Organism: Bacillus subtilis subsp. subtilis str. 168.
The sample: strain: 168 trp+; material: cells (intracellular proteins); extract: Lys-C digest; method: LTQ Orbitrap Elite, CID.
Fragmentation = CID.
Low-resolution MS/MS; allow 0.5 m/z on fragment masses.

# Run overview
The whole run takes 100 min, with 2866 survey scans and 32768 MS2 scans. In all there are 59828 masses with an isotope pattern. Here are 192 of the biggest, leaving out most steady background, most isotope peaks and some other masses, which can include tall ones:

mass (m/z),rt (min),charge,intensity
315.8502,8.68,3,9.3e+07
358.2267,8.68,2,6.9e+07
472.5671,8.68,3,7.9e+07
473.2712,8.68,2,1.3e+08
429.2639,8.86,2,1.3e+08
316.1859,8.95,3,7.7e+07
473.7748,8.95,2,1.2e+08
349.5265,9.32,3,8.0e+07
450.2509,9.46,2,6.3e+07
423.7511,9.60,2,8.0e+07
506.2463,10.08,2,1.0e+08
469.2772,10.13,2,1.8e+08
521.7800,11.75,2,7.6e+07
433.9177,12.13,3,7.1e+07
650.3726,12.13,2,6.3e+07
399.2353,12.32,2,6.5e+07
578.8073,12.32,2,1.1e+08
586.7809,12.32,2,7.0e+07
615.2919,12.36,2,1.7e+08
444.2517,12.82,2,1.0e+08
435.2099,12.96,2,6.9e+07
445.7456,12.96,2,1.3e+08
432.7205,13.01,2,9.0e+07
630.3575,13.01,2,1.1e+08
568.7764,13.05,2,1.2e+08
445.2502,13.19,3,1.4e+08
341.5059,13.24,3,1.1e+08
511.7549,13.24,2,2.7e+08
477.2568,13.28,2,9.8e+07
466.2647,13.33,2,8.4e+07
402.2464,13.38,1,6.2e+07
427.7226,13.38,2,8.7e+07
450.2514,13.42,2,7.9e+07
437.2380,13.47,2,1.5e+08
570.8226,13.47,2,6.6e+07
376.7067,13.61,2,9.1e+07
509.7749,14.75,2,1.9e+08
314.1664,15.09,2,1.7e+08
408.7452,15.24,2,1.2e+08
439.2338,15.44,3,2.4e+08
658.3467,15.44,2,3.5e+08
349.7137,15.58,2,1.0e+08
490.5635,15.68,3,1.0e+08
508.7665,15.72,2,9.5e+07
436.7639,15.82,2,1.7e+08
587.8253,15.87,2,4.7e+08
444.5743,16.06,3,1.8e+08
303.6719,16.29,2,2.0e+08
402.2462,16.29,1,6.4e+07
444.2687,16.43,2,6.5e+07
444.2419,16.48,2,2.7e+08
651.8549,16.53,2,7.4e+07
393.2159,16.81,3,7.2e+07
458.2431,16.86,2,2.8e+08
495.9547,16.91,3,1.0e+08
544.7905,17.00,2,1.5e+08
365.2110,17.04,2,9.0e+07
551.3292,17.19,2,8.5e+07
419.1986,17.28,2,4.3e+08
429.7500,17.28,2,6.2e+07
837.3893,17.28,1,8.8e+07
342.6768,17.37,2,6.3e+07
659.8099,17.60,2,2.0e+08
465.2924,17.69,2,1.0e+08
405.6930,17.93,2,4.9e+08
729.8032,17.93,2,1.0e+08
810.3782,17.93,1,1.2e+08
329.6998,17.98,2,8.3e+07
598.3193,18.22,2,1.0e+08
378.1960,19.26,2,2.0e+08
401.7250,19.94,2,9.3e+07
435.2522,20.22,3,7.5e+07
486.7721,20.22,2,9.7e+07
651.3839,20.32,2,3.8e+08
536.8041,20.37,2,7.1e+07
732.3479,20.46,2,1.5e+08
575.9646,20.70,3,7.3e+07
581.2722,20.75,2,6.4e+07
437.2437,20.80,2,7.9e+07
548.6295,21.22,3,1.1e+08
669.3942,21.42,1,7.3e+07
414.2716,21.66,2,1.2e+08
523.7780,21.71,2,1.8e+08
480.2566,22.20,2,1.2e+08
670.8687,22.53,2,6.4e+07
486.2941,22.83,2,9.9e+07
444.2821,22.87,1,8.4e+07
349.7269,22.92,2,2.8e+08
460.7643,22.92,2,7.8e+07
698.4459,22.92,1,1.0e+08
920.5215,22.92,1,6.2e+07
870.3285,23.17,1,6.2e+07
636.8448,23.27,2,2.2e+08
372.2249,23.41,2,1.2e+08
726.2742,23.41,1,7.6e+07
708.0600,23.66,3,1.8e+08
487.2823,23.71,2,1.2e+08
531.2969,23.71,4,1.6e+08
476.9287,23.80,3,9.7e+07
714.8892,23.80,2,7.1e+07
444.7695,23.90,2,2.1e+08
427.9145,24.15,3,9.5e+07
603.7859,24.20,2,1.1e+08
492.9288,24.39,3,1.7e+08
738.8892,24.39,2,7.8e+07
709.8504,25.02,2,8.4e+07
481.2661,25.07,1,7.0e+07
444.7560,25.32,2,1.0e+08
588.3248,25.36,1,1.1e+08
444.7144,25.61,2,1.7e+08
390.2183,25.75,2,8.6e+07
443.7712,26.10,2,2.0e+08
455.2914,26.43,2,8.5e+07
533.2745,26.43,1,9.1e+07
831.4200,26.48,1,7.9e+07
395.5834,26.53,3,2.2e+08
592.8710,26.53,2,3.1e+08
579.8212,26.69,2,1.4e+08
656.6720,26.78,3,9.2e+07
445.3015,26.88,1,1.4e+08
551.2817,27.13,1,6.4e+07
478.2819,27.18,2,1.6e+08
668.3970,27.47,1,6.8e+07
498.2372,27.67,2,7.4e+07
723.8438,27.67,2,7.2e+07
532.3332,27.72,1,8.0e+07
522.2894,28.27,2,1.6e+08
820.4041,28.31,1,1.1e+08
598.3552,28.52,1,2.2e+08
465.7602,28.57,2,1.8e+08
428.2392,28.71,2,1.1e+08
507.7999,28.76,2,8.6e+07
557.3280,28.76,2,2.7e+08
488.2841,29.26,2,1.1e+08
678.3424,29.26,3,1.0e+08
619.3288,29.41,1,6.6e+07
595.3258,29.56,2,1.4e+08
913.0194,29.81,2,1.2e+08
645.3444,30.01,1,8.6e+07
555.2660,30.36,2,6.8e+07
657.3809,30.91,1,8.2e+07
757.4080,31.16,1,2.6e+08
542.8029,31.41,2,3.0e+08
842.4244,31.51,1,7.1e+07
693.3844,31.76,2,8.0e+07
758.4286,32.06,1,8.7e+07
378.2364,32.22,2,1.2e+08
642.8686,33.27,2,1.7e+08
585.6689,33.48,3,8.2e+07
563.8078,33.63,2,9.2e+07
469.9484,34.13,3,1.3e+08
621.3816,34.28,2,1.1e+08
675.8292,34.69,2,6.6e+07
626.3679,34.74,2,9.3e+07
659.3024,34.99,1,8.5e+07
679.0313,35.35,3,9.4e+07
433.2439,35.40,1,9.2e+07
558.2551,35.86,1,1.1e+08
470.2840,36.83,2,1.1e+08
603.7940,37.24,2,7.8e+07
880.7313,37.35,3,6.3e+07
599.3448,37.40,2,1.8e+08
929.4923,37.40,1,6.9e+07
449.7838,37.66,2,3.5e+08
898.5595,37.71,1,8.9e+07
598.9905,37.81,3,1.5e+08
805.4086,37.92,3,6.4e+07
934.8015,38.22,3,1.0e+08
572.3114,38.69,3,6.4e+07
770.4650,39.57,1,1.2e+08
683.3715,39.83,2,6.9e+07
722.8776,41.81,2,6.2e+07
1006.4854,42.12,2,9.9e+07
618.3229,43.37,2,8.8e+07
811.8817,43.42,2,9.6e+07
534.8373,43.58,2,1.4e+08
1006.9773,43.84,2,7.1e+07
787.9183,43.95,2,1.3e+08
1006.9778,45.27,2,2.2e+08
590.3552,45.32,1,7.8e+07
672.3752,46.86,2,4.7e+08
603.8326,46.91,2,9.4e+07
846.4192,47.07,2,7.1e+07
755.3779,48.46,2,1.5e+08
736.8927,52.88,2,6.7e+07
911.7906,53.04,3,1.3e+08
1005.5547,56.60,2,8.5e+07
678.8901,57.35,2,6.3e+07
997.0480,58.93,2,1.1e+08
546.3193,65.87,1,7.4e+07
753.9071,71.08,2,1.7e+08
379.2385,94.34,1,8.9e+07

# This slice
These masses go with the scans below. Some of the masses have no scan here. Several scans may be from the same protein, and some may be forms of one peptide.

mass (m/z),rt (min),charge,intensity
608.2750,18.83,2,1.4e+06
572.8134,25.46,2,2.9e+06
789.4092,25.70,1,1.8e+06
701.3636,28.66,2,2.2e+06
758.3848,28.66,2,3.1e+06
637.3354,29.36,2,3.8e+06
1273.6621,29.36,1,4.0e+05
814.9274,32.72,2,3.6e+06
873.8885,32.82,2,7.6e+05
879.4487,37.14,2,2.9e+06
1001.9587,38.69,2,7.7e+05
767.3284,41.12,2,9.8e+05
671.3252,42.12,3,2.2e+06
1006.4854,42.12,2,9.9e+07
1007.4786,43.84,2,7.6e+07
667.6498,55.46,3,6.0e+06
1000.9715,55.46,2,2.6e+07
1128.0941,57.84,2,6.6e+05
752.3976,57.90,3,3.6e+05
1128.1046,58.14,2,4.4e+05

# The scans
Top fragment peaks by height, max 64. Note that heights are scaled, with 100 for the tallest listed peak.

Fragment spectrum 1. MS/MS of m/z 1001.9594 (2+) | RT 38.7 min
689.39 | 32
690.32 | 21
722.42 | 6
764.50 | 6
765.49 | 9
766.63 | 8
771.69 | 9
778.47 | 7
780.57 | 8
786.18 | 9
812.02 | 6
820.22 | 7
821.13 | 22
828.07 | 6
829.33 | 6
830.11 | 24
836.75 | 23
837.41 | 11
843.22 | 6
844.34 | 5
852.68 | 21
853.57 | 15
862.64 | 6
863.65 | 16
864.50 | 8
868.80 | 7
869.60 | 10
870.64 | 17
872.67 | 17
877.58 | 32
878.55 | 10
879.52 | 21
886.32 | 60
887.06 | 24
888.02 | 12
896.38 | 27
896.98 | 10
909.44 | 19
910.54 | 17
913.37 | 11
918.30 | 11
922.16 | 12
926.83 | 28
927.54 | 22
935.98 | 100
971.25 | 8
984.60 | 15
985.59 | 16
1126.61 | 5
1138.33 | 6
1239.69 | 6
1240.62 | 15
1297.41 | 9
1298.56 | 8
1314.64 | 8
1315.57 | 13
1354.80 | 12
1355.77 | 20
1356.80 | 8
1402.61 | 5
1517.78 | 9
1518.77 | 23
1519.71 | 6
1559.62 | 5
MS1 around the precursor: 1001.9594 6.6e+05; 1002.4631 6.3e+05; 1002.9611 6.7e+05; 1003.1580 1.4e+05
Annotation: {"689.39": "y6", "909.44": "y8", "1239.69": "y11", "1354.80": "y12", "1517.78": "y13", "764.50": "b6", "1314.64": "b11", "886.32": "b15++", "852.68": "y14++ or y7"}
Proposed peptide: VISWYDNESGYSNRVVD
How sure: 99%
From: Glyceraldehyde-3-phosphate dehydrogenase 1 (gapA, P09124)

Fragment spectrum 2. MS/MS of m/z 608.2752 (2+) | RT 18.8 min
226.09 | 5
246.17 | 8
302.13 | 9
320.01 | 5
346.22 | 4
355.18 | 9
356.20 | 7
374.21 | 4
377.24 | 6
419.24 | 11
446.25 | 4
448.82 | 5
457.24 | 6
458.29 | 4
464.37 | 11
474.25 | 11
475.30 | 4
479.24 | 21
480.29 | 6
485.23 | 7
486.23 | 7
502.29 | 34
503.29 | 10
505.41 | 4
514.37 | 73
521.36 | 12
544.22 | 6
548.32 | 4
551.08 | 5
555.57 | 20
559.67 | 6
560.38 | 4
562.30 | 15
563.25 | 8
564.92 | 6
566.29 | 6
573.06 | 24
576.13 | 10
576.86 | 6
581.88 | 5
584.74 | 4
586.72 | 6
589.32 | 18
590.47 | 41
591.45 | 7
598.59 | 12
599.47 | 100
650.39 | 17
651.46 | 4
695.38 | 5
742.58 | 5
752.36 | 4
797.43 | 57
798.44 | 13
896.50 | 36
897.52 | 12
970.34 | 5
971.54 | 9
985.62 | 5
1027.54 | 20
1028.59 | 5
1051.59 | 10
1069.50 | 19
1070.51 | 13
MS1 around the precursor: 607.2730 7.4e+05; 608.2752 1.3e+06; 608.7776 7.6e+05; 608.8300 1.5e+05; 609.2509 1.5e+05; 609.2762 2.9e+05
Annotation: {"246.17": "y2", "377.24": "y3", "464.37": "y4", "521.36": "y5", "650.39": "y6", "797.43": "y7", "896.50": "y8", "448.82": "y8++", "1027.54": "y9", "514.37": "y9++", "564.92": "y10++", "419.24": "b4", "566.29": "b5", "695.38": "b6", "752.36": "b7", "970.34": "b9", "1069.50": "b10", "446.25": "y4-H2O", "302.13": "b3-H2O", "548.32": "b5-H2O", "599.47": "precursor-H2O++", "651.46": "y6 isotope", "798.44": "y7 isotope", "897.52": "y8 isotope", "1028.59": "y9 isotope", "1070.51": "b10 isotope"}
Proposed peptide: STMVM[Oxidation]EGSMVK
How sure: 99%
From: Glyceraldehyde-3-phosphate dehydrogenase 1 (gapA, P09124)

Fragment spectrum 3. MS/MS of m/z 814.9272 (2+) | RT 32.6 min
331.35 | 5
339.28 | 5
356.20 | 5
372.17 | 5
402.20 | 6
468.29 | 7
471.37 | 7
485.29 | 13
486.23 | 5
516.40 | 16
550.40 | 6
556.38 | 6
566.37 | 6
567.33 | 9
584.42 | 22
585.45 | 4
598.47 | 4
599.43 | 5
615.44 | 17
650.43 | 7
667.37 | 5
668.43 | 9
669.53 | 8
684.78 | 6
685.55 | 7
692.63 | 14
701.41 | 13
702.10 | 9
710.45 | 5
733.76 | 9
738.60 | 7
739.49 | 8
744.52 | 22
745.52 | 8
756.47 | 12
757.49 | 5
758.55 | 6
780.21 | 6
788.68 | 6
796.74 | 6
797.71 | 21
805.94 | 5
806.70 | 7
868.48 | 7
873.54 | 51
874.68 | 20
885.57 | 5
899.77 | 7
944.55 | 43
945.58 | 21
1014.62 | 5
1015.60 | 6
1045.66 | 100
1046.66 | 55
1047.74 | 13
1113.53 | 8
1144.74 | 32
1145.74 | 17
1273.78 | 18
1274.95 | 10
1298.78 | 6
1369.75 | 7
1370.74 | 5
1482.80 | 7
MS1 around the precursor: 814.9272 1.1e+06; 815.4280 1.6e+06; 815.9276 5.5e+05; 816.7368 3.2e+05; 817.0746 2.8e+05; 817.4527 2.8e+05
Annotation: {"331.35": "y3", "402.20": "y4", "516.40": "y5", "615.44": "y6", "744.52": "y7", "873.54": "y8", "944.55": "y9", "1045.66": "y10", "1144.74": "y11", "1273.78": "y12", "701.41": "y13++", "758.55": "y14++", "356.20": "b3", "485.29": "b4", "584.42": "b5", "685.55": "b6", "756.47": "b7", "885.57": "b8", "1014.62": "b9", "1113.53": "b10", "1298.78": "b12", "1369.75": "b13", "1482.80": "b14", "598.47": "y6-NH3", "692.63": "y13-H2O++", "339.28": "b3-NH3", "468.29": "b4-NH3", "566.37": "b5-H2O", "567.33": "b5-NH3", "667.37": "b6-H2O", "668.43": "b6-NH3", "738.60": "b7-H2O", "739.49": "b7-NH3", "868.48": "b8-NH3", "556.38": "a5", "486.23": "b4 isotope", "585.45": "b5 isotope", "745.52": "y7 isotope", "757.49": "b7 isotope", "874.68": "y8 isotope", "945.58": "y9 isotope", "1046.66": "y10 isotope", "1145.74": "y11 isotope", "1274.95": "y12 isotope", "1370.74": "b13 isotope"}
Proposed peptide: LNQEVTAEEVNAALK
How sure: 99%
From: Glyceraldehyde-3-phosphate dehydrogenase 1 (gapA, P09124)

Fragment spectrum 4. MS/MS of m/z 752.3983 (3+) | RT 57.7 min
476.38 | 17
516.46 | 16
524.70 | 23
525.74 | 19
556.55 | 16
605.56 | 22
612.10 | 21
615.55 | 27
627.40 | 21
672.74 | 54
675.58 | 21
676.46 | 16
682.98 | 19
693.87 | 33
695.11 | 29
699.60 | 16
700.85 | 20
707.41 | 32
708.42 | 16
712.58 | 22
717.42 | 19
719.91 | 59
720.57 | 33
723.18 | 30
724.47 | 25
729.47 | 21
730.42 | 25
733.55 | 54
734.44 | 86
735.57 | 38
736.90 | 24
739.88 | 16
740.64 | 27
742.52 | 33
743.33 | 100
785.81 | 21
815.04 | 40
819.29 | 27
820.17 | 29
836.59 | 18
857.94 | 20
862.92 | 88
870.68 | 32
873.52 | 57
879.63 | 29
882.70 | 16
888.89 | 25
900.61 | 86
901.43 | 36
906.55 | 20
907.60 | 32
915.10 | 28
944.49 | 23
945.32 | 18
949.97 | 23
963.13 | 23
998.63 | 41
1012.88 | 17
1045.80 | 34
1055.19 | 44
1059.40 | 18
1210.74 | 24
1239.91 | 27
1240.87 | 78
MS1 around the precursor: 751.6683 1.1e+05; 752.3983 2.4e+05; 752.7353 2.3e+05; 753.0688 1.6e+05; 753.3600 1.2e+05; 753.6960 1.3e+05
Against scan 3, the neutral mass is about 626.33 Da heavier. Shared peaks include scan 3's y5, y6, y8 and y9. Shifted by that mass: scan 3's b5 to 1210.74 (b11 here).
Annotation: {"516.46": "y5", "615.55": "y6", "873.52": "y8", "944.49": "y9", "815.04": "y15++", "879.63": "y16++", "915.10": "y17++", "627.40": "b6", "556.55": "b10++", "1210.74": "b11", "870.68": "b16++", "963.13": "b18++", "998.63": "b19++", "1055.19": "b20++", "682.98": "b13-H2O++"}
Proposed peptide: VDLVAELNQEVTAEEVNAALK
How sure: 90%
From: Glyceraldehyde-3-phosphate dehydrogenase 1 (gapA, P09124)

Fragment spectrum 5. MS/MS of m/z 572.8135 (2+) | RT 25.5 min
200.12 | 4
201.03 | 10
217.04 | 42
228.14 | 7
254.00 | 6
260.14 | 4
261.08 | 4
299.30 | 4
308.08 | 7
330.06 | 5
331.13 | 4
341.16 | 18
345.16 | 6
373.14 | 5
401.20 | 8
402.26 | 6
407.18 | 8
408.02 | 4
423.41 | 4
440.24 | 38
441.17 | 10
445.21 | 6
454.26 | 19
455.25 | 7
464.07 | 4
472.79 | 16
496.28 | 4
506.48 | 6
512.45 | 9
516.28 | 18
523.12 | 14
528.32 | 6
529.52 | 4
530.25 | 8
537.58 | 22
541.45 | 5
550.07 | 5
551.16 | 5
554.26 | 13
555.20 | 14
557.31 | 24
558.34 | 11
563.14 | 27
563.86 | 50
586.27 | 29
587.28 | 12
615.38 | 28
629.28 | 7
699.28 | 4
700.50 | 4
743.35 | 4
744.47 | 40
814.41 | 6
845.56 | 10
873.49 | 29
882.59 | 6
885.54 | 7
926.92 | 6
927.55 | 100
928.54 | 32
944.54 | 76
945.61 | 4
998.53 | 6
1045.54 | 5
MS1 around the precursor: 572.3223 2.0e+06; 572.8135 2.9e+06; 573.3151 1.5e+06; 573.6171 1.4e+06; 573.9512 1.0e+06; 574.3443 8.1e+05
Compared with scan 3, this peptide measures about 484.23 Da lighter. Shared peaks include that scan's y4, y5, y6, y7, y8, y9 and y10. Shifted by that mass: scan 3's b6 to 201.03 (b2 here), b8 to 401.20 (b4 here), b9 to 530.25 (b5 here), b10 to 629.28 (b6 here), b12 to 814.41 (b8 here).
Annotation: {"260.14": "y2", "402.26": "y4", "516.28": "y5", "615.38": "y6", "744.47": "y7", "873.49": "y8", "944.54": "y9", "472.79": "y9++", "1045.54": "y10", "201.03": "b2", "401.20": "b4", "530.25": "b5", "629.28": "b6", "743.35": "b7", "814.41": "b8", "885.54": "b9", "998.53": "b10", "563.86": "precursor-H2O++", "945.61": "y9 isotope"}
Proposed peptide: VTAEEVNAALK
How sure: 99%
From: Glyceraldehyde-3-phosphate dehydrogenase 1 (gapA, P09124)

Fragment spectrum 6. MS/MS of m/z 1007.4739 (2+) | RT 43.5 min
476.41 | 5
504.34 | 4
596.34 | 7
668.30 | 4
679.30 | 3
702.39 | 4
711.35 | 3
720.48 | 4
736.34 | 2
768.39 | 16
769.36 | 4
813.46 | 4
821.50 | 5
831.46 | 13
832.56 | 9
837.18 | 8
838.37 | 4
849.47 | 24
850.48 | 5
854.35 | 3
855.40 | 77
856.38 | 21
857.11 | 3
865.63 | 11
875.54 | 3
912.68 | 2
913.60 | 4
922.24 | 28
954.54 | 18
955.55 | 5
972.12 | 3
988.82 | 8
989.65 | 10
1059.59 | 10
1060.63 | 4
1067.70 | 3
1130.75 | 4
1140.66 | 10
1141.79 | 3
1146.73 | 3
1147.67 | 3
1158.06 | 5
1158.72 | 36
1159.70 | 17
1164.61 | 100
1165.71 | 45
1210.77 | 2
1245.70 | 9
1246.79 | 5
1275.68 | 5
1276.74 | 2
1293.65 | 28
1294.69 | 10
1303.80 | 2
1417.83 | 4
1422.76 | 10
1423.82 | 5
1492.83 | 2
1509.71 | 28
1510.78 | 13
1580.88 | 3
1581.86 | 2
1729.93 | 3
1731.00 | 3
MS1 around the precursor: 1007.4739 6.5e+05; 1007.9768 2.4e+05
Annotation: {"596.34": "y5", "711.35": "y6", "768.39": "y7", "855.40": "y8", "954.54": "y9", "1067.70": "y10", "1164.61": "y11", "1293.65": "y12", "1422.76": "y13", "1509.71": "y14", "1729.93": "y16", "865.63": "y16++", "922.24": "y17++", "504.34": "b5", "720.48": "b7", "849.47": "b8", "1059.59": "b10", "1158.72": "b11", "1245.70": "b12", "1417.83": "b14", "1580.88": "b15", "1146.73": "y11-H2O", "1147.67": "y11-NH3", "1275.68": "y12-H2O", "702.39": "b7-H2O", "831.46": "b8-H2O", "1140.66": "b11-H2O", "476.41": "a5", "821.50": "a8", "1130.75": "a11", "769.36": "y7 isotope", "832.56": "b8-H2O isotope", "850.48": "b8 isotope", "856.38": "y8 isotope", "955.55": "y9 isotope", "1060.63": "b10 isotope", "1141.79": "b11-H2O isotope", "1159.70": "b11 isotope", "1165.71": "y11 isotope", "1246.79": "b12 isotope", "1276.74": "y12-H2O isotope", "1294.69": "y12 isotope", "1423.82": "y13 isotope", "1510.78": "y14 isotope", "1581.86": "b15 isotope", "1731.00": "y16 isotope"}
Proposed peptide: GILGYSEEPLVSGDYN[Deamidated]GNK via the M+1 peak
How sure: 75%
Could also be: GILGYSEEPLVSGDYNGN[Deamidated]K via the M+1 peak - 15%
From: Glyceraldehyde-3-phosphate dehydrogenase 1 (gapA, P09124)

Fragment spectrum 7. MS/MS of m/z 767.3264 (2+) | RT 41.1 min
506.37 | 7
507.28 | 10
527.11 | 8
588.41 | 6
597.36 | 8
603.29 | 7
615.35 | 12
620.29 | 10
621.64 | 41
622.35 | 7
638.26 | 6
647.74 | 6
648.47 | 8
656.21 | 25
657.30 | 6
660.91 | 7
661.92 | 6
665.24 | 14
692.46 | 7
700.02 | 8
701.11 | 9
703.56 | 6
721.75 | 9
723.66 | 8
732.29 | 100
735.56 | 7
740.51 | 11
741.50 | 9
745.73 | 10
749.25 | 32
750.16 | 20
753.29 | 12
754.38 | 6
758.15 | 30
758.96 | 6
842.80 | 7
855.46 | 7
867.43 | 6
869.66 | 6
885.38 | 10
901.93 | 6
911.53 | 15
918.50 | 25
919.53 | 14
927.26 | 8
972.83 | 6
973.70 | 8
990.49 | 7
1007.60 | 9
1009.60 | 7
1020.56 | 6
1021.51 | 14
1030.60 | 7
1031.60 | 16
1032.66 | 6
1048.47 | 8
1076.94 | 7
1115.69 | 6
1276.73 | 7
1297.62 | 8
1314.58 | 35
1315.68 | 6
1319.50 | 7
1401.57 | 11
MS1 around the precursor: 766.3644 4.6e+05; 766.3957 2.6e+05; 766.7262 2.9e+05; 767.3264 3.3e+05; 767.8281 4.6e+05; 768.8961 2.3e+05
Relative to scan 1, the neutral mass is about 469.27 Da lighter. The peaks in common include scan 1's b11. Shifted by that mass: that scan's y12 to 885.38 (y8 here), y13 to 1048.47 (y9 here).
Annotation: {"527.11": "y5", "656.21": "y6", "885.38": "y8", "1048.47": "y9", "1007.60": "b8", "1314.58": "b11", "1401.57": "b12", "638.26": "y6-H2O", "753.29": "y7-NH3", "867.43": "y8-H2O", "990.49": "b8-NH3", "1297.62": "b11-NH3", "758.15": "precursor-H2O++", "657.30": "y6 isotope", "754.38": "y7-NH3 isotope", "1315.68": "b11 isotope"}
Proposed peptide: VISWYDNESGYSN
How sure: 99%
From: Glyceraldehyde-3-phosphate dehydrogenase 1 (gapA, P09124)

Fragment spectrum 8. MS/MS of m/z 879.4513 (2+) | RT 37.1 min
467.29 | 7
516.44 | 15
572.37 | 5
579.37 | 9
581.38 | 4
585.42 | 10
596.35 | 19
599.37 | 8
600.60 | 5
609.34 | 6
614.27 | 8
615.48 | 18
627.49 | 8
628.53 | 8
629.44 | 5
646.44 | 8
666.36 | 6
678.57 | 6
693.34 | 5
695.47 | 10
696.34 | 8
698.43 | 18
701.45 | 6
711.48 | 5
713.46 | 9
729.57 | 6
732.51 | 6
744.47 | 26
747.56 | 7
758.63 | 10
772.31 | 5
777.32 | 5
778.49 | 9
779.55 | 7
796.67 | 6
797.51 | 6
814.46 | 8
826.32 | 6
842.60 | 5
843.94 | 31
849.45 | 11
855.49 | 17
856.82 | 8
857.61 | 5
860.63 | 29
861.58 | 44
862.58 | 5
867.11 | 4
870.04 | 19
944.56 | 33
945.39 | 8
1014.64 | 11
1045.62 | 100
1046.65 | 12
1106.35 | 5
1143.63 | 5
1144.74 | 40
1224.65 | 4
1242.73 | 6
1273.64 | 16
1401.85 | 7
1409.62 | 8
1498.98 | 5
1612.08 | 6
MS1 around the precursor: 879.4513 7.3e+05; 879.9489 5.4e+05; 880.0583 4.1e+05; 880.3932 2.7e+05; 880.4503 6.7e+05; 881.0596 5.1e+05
Against scan 3, this peptide measures about 129.05 Da heavier. The peaks in common include that scan's y6, y7, y9, y10, y11, y12, y13++ and y14++. Shifted by that mass: scan 3's b4 to 614.27 (b5 here), b5 to 713.46 (b6 here), b6 to 814.46 (b7 here), b8 to 1014.64 (b9 here), b9 to 1143.63 (b10 here).
Annotation: {"516.44": "y5", "615.48": "y6", "744.47": "y7", "944.56": "y9", "1045.62": "y10", "1144.74": "y11", "1273.64": "y12", "1401.85": "y13", "701.45": "y13++", "758.63": "y14++", "614.27": "b5", "713.46": "b6", "814.46": "b7", "1014.64": "b9", "1143.63": "b10", "1242.73": "b11", "855.49": "y8-H2O", "467.29": "b4-H2O", "596.35": "b5-H2O", "695.47": "b6-H2O", "1224.65": "b11-H2O", "945.39": "y9 isotope", "1046.65": "y10 isotope"}
Proposed peptide: ELNQEVTAEEVNAALK
How sure: 99%
From: Glyceraldehyde-3-phosphate dehydrogenase 1 (gapA, P09124)

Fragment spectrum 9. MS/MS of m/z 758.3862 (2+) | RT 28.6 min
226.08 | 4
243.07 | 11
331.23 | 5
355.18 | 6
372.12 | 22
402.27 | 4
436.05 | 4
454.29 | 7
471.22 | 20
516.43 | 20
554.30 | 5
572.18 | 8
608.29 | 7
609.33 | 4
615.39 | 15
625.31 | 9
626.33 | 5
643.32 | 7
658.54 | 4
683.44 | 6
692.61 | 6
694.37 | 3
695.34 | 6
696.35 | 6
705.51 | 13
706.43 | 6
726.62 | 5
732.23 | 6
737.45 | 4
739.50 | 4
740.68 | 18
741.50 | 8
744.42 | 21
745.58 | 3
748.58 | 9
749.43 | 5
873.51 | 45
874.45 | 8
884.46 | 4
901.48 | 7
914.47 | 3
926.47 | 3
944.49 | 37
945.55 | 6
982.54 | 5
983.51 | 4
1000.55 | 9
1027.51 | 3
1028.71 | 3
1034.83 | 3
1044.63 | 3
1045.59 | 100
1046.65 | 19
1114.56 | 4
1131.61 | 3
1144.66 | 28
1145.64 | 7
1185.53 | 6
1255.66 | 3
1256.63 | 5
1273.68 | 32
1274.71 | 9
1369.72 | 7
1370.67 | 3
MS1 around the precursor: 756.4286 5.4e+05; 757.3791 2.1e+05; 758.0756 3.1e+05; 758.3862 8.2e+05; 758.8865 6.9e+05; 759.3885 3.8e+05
Compared with scan 3, this peptide measures about 113.08 Da lighter. Recurring here: scan 3's y5, y6, y7, y8, y9, y10, y11 and y12. Moved by the same mass: scan 3's b3 to 243.07 (b2 here), b4 to 372.12 (b3 here), b5 to 471.22 (b4 here), b6 to 572.18 (b5 here), b7 to 643.32 (b6 here).
Annotation: {"331.23": "y3", "402.27": "y4", "516.43": "y5", "615.39": "y6", "744.42": "y7", "873.51": "y8", "944.49": "y9", "1045.59": "y10", "1144.66": "y11", "1273.68": "y12", "243.07": "b2", "372.12": "b3", "471.22": "b4", "572.18": "b5", "643.32": "b6", "901.48": "b8", "1000.55": "b9", "1114.56": "b10", "1185.53": "b11", "1369.72": "b13", "926.47": "y9-H2O", "1027.51": "y10-H2O", "1255.66": "y12-H2O", "226.08": "b2-NH3", "355.18": "b3-NH3", "454.29": "b4-NH3", "554.30": "b5-H2O", "625.31": "b6-H2O", "884.46": "b8-NH3", "982.54": "b9-H2O", "745.58": "y7 isotope", "874.45": "y8 isotope", "945.55": "y9 isotope", "1046.65": "y10 isotope", "1145.64": "y11 isotope", "1274.71": "y12 isotope", "1370.67": "b13 isotope"}
Proposed peptide: NQEVTAEEVNAALK
How sure: 99%
From: Glyceraldehyde-3-phosphate dehydrogenase 1 (gapA, P09124)

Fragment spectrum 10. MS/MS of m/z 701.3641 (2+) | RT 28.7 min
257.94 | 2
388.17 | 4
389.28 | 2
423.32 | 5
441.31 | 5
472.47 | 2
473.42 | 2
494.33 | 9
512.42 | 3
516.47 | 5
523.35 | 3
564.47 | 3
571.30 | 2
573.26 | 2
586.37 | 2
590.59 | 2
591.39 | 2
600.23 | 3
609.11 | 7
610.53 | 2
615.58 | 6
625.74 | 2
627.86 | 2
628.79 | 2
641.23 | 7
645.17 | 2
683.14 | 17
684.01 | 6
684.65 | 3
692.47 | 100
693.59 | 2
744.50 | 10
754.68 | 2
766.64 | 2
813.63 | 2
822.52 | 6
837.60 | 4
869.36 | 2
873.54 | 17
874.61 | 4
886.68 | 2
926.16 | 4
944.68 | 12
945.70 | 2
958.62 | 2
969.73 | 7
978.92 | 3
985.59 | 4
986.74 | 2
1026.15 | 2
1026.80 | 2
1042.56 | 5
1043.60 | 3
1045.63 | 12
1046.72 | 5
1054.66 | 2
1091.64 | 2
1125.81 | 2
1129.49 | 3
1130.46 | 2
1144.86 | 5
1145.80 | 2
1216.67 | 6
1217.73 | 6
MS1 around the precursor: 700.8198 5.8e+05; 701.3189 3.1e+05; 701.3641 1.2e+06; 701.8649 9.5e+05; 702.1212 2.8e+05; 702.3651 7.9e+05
Compared with scan 9, the neutral mass is about 114.04 Da lighter. The two peak together, so the shorter may have broken off the longer in the ion source. The peaks in common include that scan's y5, y6, y7, y8, y9, y10 and y11. Moved by the same mass: that scan's b9 to 886.68 (b8 here).
Annotation: {"516.47": "y5", "615.58": "y6", "744.50": "y7", "873.54": "y8", "944.68": "y9", "1045.63": "y10", "1144.86": "y11", "886.68": "b8", "441.31": "b4-NH3", "512.42": "b5-NH3", "1054.66": "b10-NH3", "692.47": "precursor-H2O++", "874.61": "y8 isotope", "945.70": "y9 isotope", "1046.72": "y10 isotope", "1145.80": "y11 isotope"}
Proposed peptide: QEVTAEEVNAALK
How sure: 99%
From: Glyceraldehyde-3-phosphate dehydrogenase 1 (gapA, P09124)

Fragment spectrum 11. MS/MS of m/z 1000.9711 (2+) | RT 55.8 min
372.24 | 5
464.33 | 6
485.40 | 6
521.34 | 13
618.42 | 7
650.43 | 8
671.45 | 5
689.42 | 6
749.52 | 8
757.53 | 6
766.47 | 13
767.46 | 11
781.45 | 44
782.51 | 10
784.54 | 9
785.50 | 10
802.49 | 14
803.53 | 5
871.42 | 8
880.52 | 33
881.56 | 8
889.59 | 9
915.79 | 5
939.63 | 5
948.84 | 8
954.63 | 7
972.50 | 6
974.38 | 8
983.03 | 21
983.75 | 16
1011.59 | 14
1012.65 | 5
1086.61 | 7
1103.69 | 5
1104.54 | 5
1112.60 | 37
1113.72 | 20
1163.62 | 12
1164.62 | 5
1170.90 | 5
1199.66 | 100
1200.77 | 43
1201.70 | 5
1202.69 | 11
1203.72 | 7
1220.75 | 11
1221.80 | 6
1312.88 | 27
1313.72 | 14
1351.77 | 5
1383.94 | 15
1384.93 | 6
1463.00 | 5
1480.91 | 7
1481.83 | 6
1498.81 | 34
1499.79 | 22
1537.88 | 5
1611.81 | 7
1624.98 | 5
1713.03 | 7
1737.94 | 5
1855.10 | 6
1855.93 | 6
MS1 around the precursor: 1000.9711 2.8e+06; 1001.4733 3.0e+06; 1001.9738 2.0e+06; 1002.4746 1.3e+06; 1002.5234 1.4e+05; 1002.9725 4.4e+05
Against scan 2, the neutral mass is about 785.39 Da heavier. Recurring here: scan 2's y4, y5 and y6. Shifted by that mass: scan 2's b5 to 1351.77 (b13 here), b7 to 1537.88 (b15 here), b10 to 1855.10 (b18 here).
Annotation: {"464.33": "y4", "521.34": "y5", "650.43": "y6", "781.45": "y7", "880.52": "y8", "1011.59": "y9", "1112.60": "y10", "1199.66": "y11", "1312.88": "y12", "1383.94": "y13", "1498.81": "y14", "1611.81": "y15", "1713.03": "y16", "618.42": "b6", "689.42": "b7", "802.49": "b8", "889.59": "b9", "1220.75": "b12", "1351.77": "b13", "1537.88": "b15", "1624.98": "b16", "1855.10": "b18", "372.24": "b4-H2O", "485.40": "b5-H2O", "671.45": "b7-H2O", "784.54": "b8-H2O", "785.50": "b8-NH3", "871.42": "b9-H2O", "972.50": "b10-H2O", "1103.69": "b11-H2O", "1202.69": "b12-H2O", "1737.94": "b17-H2O", "782.51": "y7 isotope", "803.53": "b8 isotope", "881.56": "y8 isotope", "1012.65": "y9 isotope", "1113.72": "y10 isotope", "1200.77": "y11 isotope", "1221.80": "b12 isotope", "1313.72": "y12 isotope", "1384.93": "y13 isotope", "1499.79": "y14 isotope", "1855.93": "b18 isotope"}
Proposed peptide: NSSTIDALSTMVMEGSMVK
How sure: 99%
From: Glyceraldehyde-3-phosphate dehydrogenase 1 (gapA, P09124)

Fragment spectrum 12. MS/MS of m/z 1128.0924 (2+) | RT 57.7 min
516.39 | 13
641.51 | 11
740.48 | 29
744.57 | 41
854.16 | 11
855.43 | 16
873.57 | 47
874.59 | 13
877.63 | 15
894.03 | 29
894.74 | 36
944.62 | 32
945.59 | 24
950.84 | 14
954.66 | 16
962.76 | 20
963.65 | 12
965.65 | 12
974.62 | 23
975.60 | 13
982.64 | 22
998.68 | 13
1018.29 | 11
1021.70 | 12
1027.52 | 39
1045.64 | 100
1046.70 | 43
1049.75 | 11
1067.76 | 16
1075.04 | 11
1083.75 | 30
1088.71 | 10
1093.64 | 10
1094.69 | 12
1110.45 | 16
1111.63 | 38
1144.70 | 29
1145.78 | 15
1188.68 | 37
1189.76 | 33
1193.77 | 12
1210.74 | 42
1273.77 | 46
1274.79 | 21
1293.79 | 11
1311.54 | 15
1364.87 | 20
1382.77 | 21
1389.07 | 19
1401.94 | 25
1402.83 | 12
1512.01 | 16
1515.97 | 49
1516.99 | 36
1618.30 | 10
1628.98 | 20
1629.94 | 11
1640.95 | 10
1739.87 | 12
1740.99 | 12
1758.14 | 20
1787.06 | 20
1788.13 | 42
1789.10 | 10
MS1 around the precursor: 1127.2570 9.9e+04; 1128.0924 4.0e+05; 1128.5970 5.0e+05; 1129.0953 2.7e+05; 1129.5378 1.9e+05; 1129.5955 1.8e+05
The same neutral mass as scan 4, in a different charge state and at about the same time. Shared peaks include scan 4's b11, y5, y8 and y9.
Annotation: {"516.39": "y5", "744.57": "y7", "873.57": "y8", "944.62": "y9", "1045.64": "y10", "1144.70": "y11", "1273.77": "y12", "1401.94": "y13", "1515.97": "y14", "1628.98": "y15", "740.48": "b7", "982.64": "b9", "1111.63": "b10", "1210.74": "b11", "1382.77": "b13", "1640.95": "b15", "1739.87": "b16", "965.65": "b9-NH3", "1093.64": "b10-H2O", "1094.69": "b10-NH3", "1193.77": "b11-NH3", "1293.79": "b12-H2O", "1364.87": "b13-H2O", "954.66": "a9", "874.59": "y8 isotope", "945.59": "y9 isotope", "1046.70": "y10 isotope", "1145.78": "y11 isotope", "1274.79": "y12 isotope", "1402.83": "y13 isotope", "1516.99": "y14 isotope", "1629.94": "y15 isotope"}
Proposed peptide: VDLVAELNQEVTAEEVNAALK
How sure: 99%
From: Glyceraldehyde-3-phosphate dehydrogenase 1 (gapA, P09124)

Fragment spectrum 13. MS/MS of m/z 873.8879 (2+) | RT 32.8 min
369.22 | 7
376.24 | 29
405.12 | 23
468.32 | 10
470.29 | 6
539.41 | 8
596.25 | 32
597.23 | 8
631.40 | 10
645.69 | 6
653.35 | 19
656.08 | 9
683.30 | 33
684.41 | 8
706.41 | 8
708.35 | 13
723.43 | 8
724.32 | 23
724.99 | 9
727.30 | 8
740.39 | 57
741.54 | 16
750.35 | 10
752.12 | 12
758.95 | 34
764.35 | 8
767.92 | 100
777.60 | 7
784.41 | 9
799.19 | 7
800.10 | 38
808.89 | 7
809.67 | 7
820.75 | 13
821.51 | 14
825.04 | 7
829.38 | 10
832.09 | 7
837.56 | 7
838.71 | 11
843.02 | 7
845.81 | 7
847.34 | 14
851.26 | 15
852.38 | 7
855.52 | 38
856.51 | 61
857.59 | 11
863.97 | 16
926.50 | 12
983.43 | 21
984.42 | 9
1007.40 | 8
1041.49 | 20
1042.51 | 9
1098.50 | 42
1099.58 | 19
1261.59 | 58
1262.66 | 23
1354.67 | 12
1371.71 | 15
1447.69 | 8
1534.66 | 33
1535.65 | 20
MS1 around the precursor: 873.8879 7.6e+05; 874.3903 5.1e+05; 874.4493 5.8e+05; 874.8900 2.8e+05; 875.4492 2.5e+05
Annotation: {"376.24": "y3", "539.41": "y4", "596.25": "y5", "683.30": "y6", "983.43": "y8", "1098.50": "y9", "1261.59": "y10", "1447.69": "y11", "724.32": "y11++", "1534.66": "y12", "767.92": "y12++", "764.35": "b6", "1371.71": "b11", "758.95": "y12-H2O++", "468.32": "b4-H2O", "631.40": "b5-H2O", "1354.67": "b11-NH3", "597.23": "y5 isotope", "684.41": "y6 isotope", "984.42": "y8 isotope", "1099.58": "y9 isotope", "1262.66": "y10 isotope", "1535.65": "y12 isotope"}
Proposed peptide: VISWYDNE[Carbamidomethyl]SGYSNR
How sure: 25%
Could also be: other - 75%
From: Glyceraldehyde-3-phosphate dehydrogenase 1 (gapA, P09124), if the peptide is right

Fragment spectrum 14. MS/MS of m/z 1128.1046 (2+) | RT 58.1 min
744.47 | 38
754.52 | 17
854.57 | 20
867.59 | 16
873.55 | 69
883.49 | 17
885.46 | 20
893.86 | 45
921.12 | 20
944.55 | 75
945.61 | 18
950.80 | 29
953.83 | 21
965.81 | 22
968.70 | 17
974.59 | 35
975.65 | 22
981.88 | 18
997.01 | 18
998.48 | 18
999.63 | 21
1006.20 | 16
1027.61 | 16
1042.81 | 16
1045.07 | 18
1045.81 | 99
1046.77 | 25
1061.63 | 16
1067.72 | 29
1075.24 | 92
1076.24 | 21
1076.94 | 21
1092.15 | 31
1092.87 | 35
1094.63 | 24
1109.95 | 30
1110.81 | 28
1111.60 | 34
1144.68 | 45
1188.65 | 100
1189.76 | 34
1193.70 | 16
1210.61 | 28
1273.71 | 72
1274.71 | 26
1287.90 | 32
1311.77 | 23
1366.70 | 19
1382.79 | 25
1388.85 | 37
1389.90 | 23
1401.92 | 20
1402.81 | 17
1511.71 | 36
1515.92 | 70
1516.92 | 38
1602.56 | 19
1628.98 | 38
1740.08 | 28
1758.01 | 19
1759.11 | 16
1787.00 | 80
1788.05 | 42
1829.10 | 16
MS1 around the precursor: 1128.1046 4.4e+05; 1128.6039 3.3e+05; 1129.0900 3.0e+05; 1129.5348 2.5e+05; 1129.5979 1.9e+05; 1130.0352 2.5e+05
The same neutral mass as scan 4, at another charge and at about the same time. The peaks in common include that scan's b11, y8 and y9.
Annotation: {"744.47": "y7", "873.55": "y8", "944.55": "y9", "1144.68": "y11", "1273.71": "y12", "1515.92": "y14", "1628.98": "y15", "1758.01": "y16", "1829.10": "y17", "854.57": "b8", "1111.60": "b10", "1210.61": "b11", "1311.77": "b12", "1382.79": "b13", "1511.71": "b14", "1027.61": "y10-H2O", "1094.63": "b10-NH3", "1193.70": "b11-NH3", "945.61": "y9 isotope", "1274.71": "y12 isotope", "1516.92": "y14 isotope", "1759.11": "y16 isotope"}
Proposed peptide: VDLVAELNQEVTAEEVNAALK
How sure: 90%
From: Glyceraldehyde-3-phosphate dehydrogenase 1 (gapA, P09124)

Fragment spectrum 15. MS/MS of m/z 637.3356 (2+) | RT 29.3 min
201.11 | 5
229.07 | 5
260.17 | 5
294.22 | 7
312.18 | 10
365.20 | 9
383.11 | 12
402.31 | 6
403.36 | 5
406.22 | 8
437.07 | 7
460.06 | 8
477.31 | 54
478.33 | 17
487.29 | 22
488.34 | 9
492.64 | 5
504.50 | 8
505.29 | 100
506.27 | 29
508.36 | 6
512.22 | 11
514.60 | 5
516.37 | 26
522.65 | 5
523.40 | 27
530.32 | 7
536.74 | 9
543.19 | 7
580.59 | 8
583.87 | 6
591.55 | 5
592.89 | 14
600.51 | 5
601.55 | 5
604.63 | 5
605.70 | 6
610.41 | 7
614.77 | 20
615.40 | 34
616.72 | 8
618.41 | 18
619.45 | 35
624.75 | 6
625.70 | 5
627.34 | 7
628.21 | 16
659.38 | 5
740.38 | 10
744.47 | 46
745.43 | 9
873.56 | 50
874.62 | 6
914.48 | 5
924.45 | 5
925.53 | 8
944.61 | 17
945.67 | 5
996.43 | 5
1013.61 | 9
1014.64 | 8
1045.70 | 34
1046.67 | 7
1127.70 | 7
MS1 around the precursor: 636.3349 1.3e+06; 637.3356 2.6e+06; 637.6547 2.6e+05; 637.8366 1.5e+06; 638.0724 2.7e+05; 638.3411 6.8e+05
Compared with scan 10, this peptide measures about 128.06 Da lighter. Recurring here: that scan's y5, y6, y7, y8, y9 and y10.
Annotation: {"260.17": "y2", "402.31": "y4", "516.37": "y5", "615.40": "y6", "744.47": "y7", "873.56": "y8", "944.61": "y9", "1045.70": "y10", "523.40": "y10++", "229.07": "b2", "530.32": "b5", "659.38": "b6", "312.18": "b3-H2O", "383.11": "b4-H2O", "512.22": "b5-H2O", "740.38": "b7-H2O", "925.53": "b9-H2O", "996.43": "b10-H2O", "201.11": "a2", "628.21": "precursor-H2O++", "745.43": "y7 isotope", "874.62": "y8 isotope", "945.67": "y9 isotope", "1046.67": "y10 isotope"}
Proposed peptide: EVTAEEVNAALK
How sure: 99%
From: Glyceraldehyde-3-phosphate dehydrogenase 1 (gapA, P09124)

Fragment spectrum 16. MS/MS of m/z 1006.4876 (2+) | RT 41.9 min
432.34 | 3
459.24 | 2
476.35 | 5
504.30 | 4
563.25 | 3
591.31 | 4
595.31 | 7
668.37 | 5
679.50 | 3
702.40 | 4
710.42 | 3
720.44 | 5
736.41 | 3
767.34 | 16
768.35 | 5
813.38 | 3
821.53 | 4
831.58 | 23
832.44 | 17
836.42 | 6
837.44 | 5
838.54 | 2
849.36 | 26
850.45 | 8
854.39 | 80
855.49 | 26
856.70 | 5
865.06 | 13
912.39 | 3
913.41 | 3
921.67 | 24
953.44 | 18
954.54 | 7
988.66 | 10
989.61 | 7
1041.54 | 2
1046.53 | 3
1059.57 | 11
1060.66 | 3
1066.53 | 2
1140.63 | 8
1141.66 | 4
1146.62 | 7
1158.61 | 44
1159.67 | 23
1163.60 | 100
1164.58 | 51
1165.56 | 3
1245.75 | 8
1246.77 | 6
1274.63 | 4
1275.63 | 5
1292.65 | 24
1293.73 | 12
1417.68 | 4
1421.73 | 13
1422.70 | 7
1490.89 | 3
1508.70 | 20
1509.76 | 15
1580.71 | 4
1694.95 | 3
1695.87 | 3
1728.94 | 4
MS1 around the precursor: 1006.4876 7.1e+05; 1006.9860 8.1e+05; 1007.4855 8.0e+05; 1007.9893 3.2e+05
Annotation: {"432.34": "y4", "595.31": "y5", "710.42": "y6", "767.34": "y7", "854.39": "y8", "953.44": "y9", "1066.53": "y10", "1163.60": "y11", "1292.65": "y12", "1421.73": "y13", "1508.70": "y14", "1728.94": "y16", "865.06": "y16++", "921.67": "y17++", "504.30": "b5", "591.31": "b6", "720.44": "b7", "849.36": "b8", "1059.57": "b10", "1158.61": "b11", "1245.75": "b12", "1417.68": "b14", "1580.71": "b15", "1694.95": "b16", "1146.62": "y11-NH3", "1274.63": "y12-H2O", "1275.63": "y12-NH3", "702.40": "b7-H2O", "1041.54": "b10-H2O", "1140.63": "b11-H2O", "476.35": "a5", "563.25": "a6", "821.53": "a8", "768.35": "y7 isotope", "850.45": "b8 isotope", "855.49": "y8 isotope", "954.54": "y9 isotope", "1060.66": "b10 isotope", "1141.66": "b11-H2O isotope", "1159.67": "b11 isotope", "1164.58": "y11 isotope", "1246.77": "b12 isotope", "1293.73": "y12 isotope", "1422.70": "y13 isotope", "1509.76": "y14 isotope", "1695.87": "b16 isotope"}
Proposed peptide: GILGYSEEPLVSGDYNGNK
How sure: 99%
From: Glyceraldehyde-3-phosphate dehydrogenase 1 (gapA, P09124)

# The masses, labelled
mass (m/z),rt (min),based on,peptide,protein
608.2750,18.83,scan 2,STMVM[Oxidation]EGSMVK,gapA
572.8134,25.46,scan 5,VTAEEVNAALK,gapA
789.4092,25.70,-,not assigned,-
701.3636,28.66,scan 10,QEVTAEEVNAALK,gapA
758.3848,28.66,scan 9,NQEVTAEEVNAALK,gapA
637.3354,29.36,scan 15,EVTAEEVNAALK,gapA
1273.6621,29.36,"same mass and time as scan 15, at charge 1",EVTAEEVNAALK,gapA
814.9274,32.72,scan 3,LNQEVTAEEVNAALK,gapA
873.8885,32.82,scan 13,VISWYDNE[Carbamidomethyl]SGYSNR (only a guess),"gapA, if the peptide is right"
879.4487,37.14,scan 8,ELNQEVTAEEVNAALK,gapA
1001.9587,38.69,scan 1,VISWYDNESGYSNRVVD,gapA
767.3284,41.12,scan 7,VISWYDNESGYSN,gapA
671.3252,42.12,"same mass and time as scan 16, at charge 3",GILGYSEEPLVSGDYNGNK,gapA
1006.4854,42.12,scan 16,GILGYSEEPLVSGDYNGNK,gapA
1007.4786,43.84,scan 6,GILGYSEEPLVSGDYN[Deamidated]GNK via the M+1 peak (uncertain),gapA
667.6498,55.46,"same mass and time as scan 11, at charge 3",NSSTIDALSTMVMEGSMVK,gapA
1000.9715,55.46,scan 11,NSSTIDALSTMVMEGSMVK,gapA
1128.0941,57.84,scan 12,VDLVAELNQEVTAEEVNAALK,gapA
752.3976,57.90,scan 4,VDLVAELNQEVTAEEVNAALK,gapA
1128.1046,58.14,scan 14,VDLVAELNQEVTAEEVNAALK,gapA

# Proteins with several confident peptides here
- Scans 1, 2, 3, 4, 5, 6, 7, 8, 9, 10, 11, 12, 14, 15 and 16: 12 peptides of Glyceraldehyde-3-phosphate dehydrogenase 1 (gapA, P09124). These scans cover residues 242-262 and 271-325 of its 335 residues. Scan 13 may belong here too.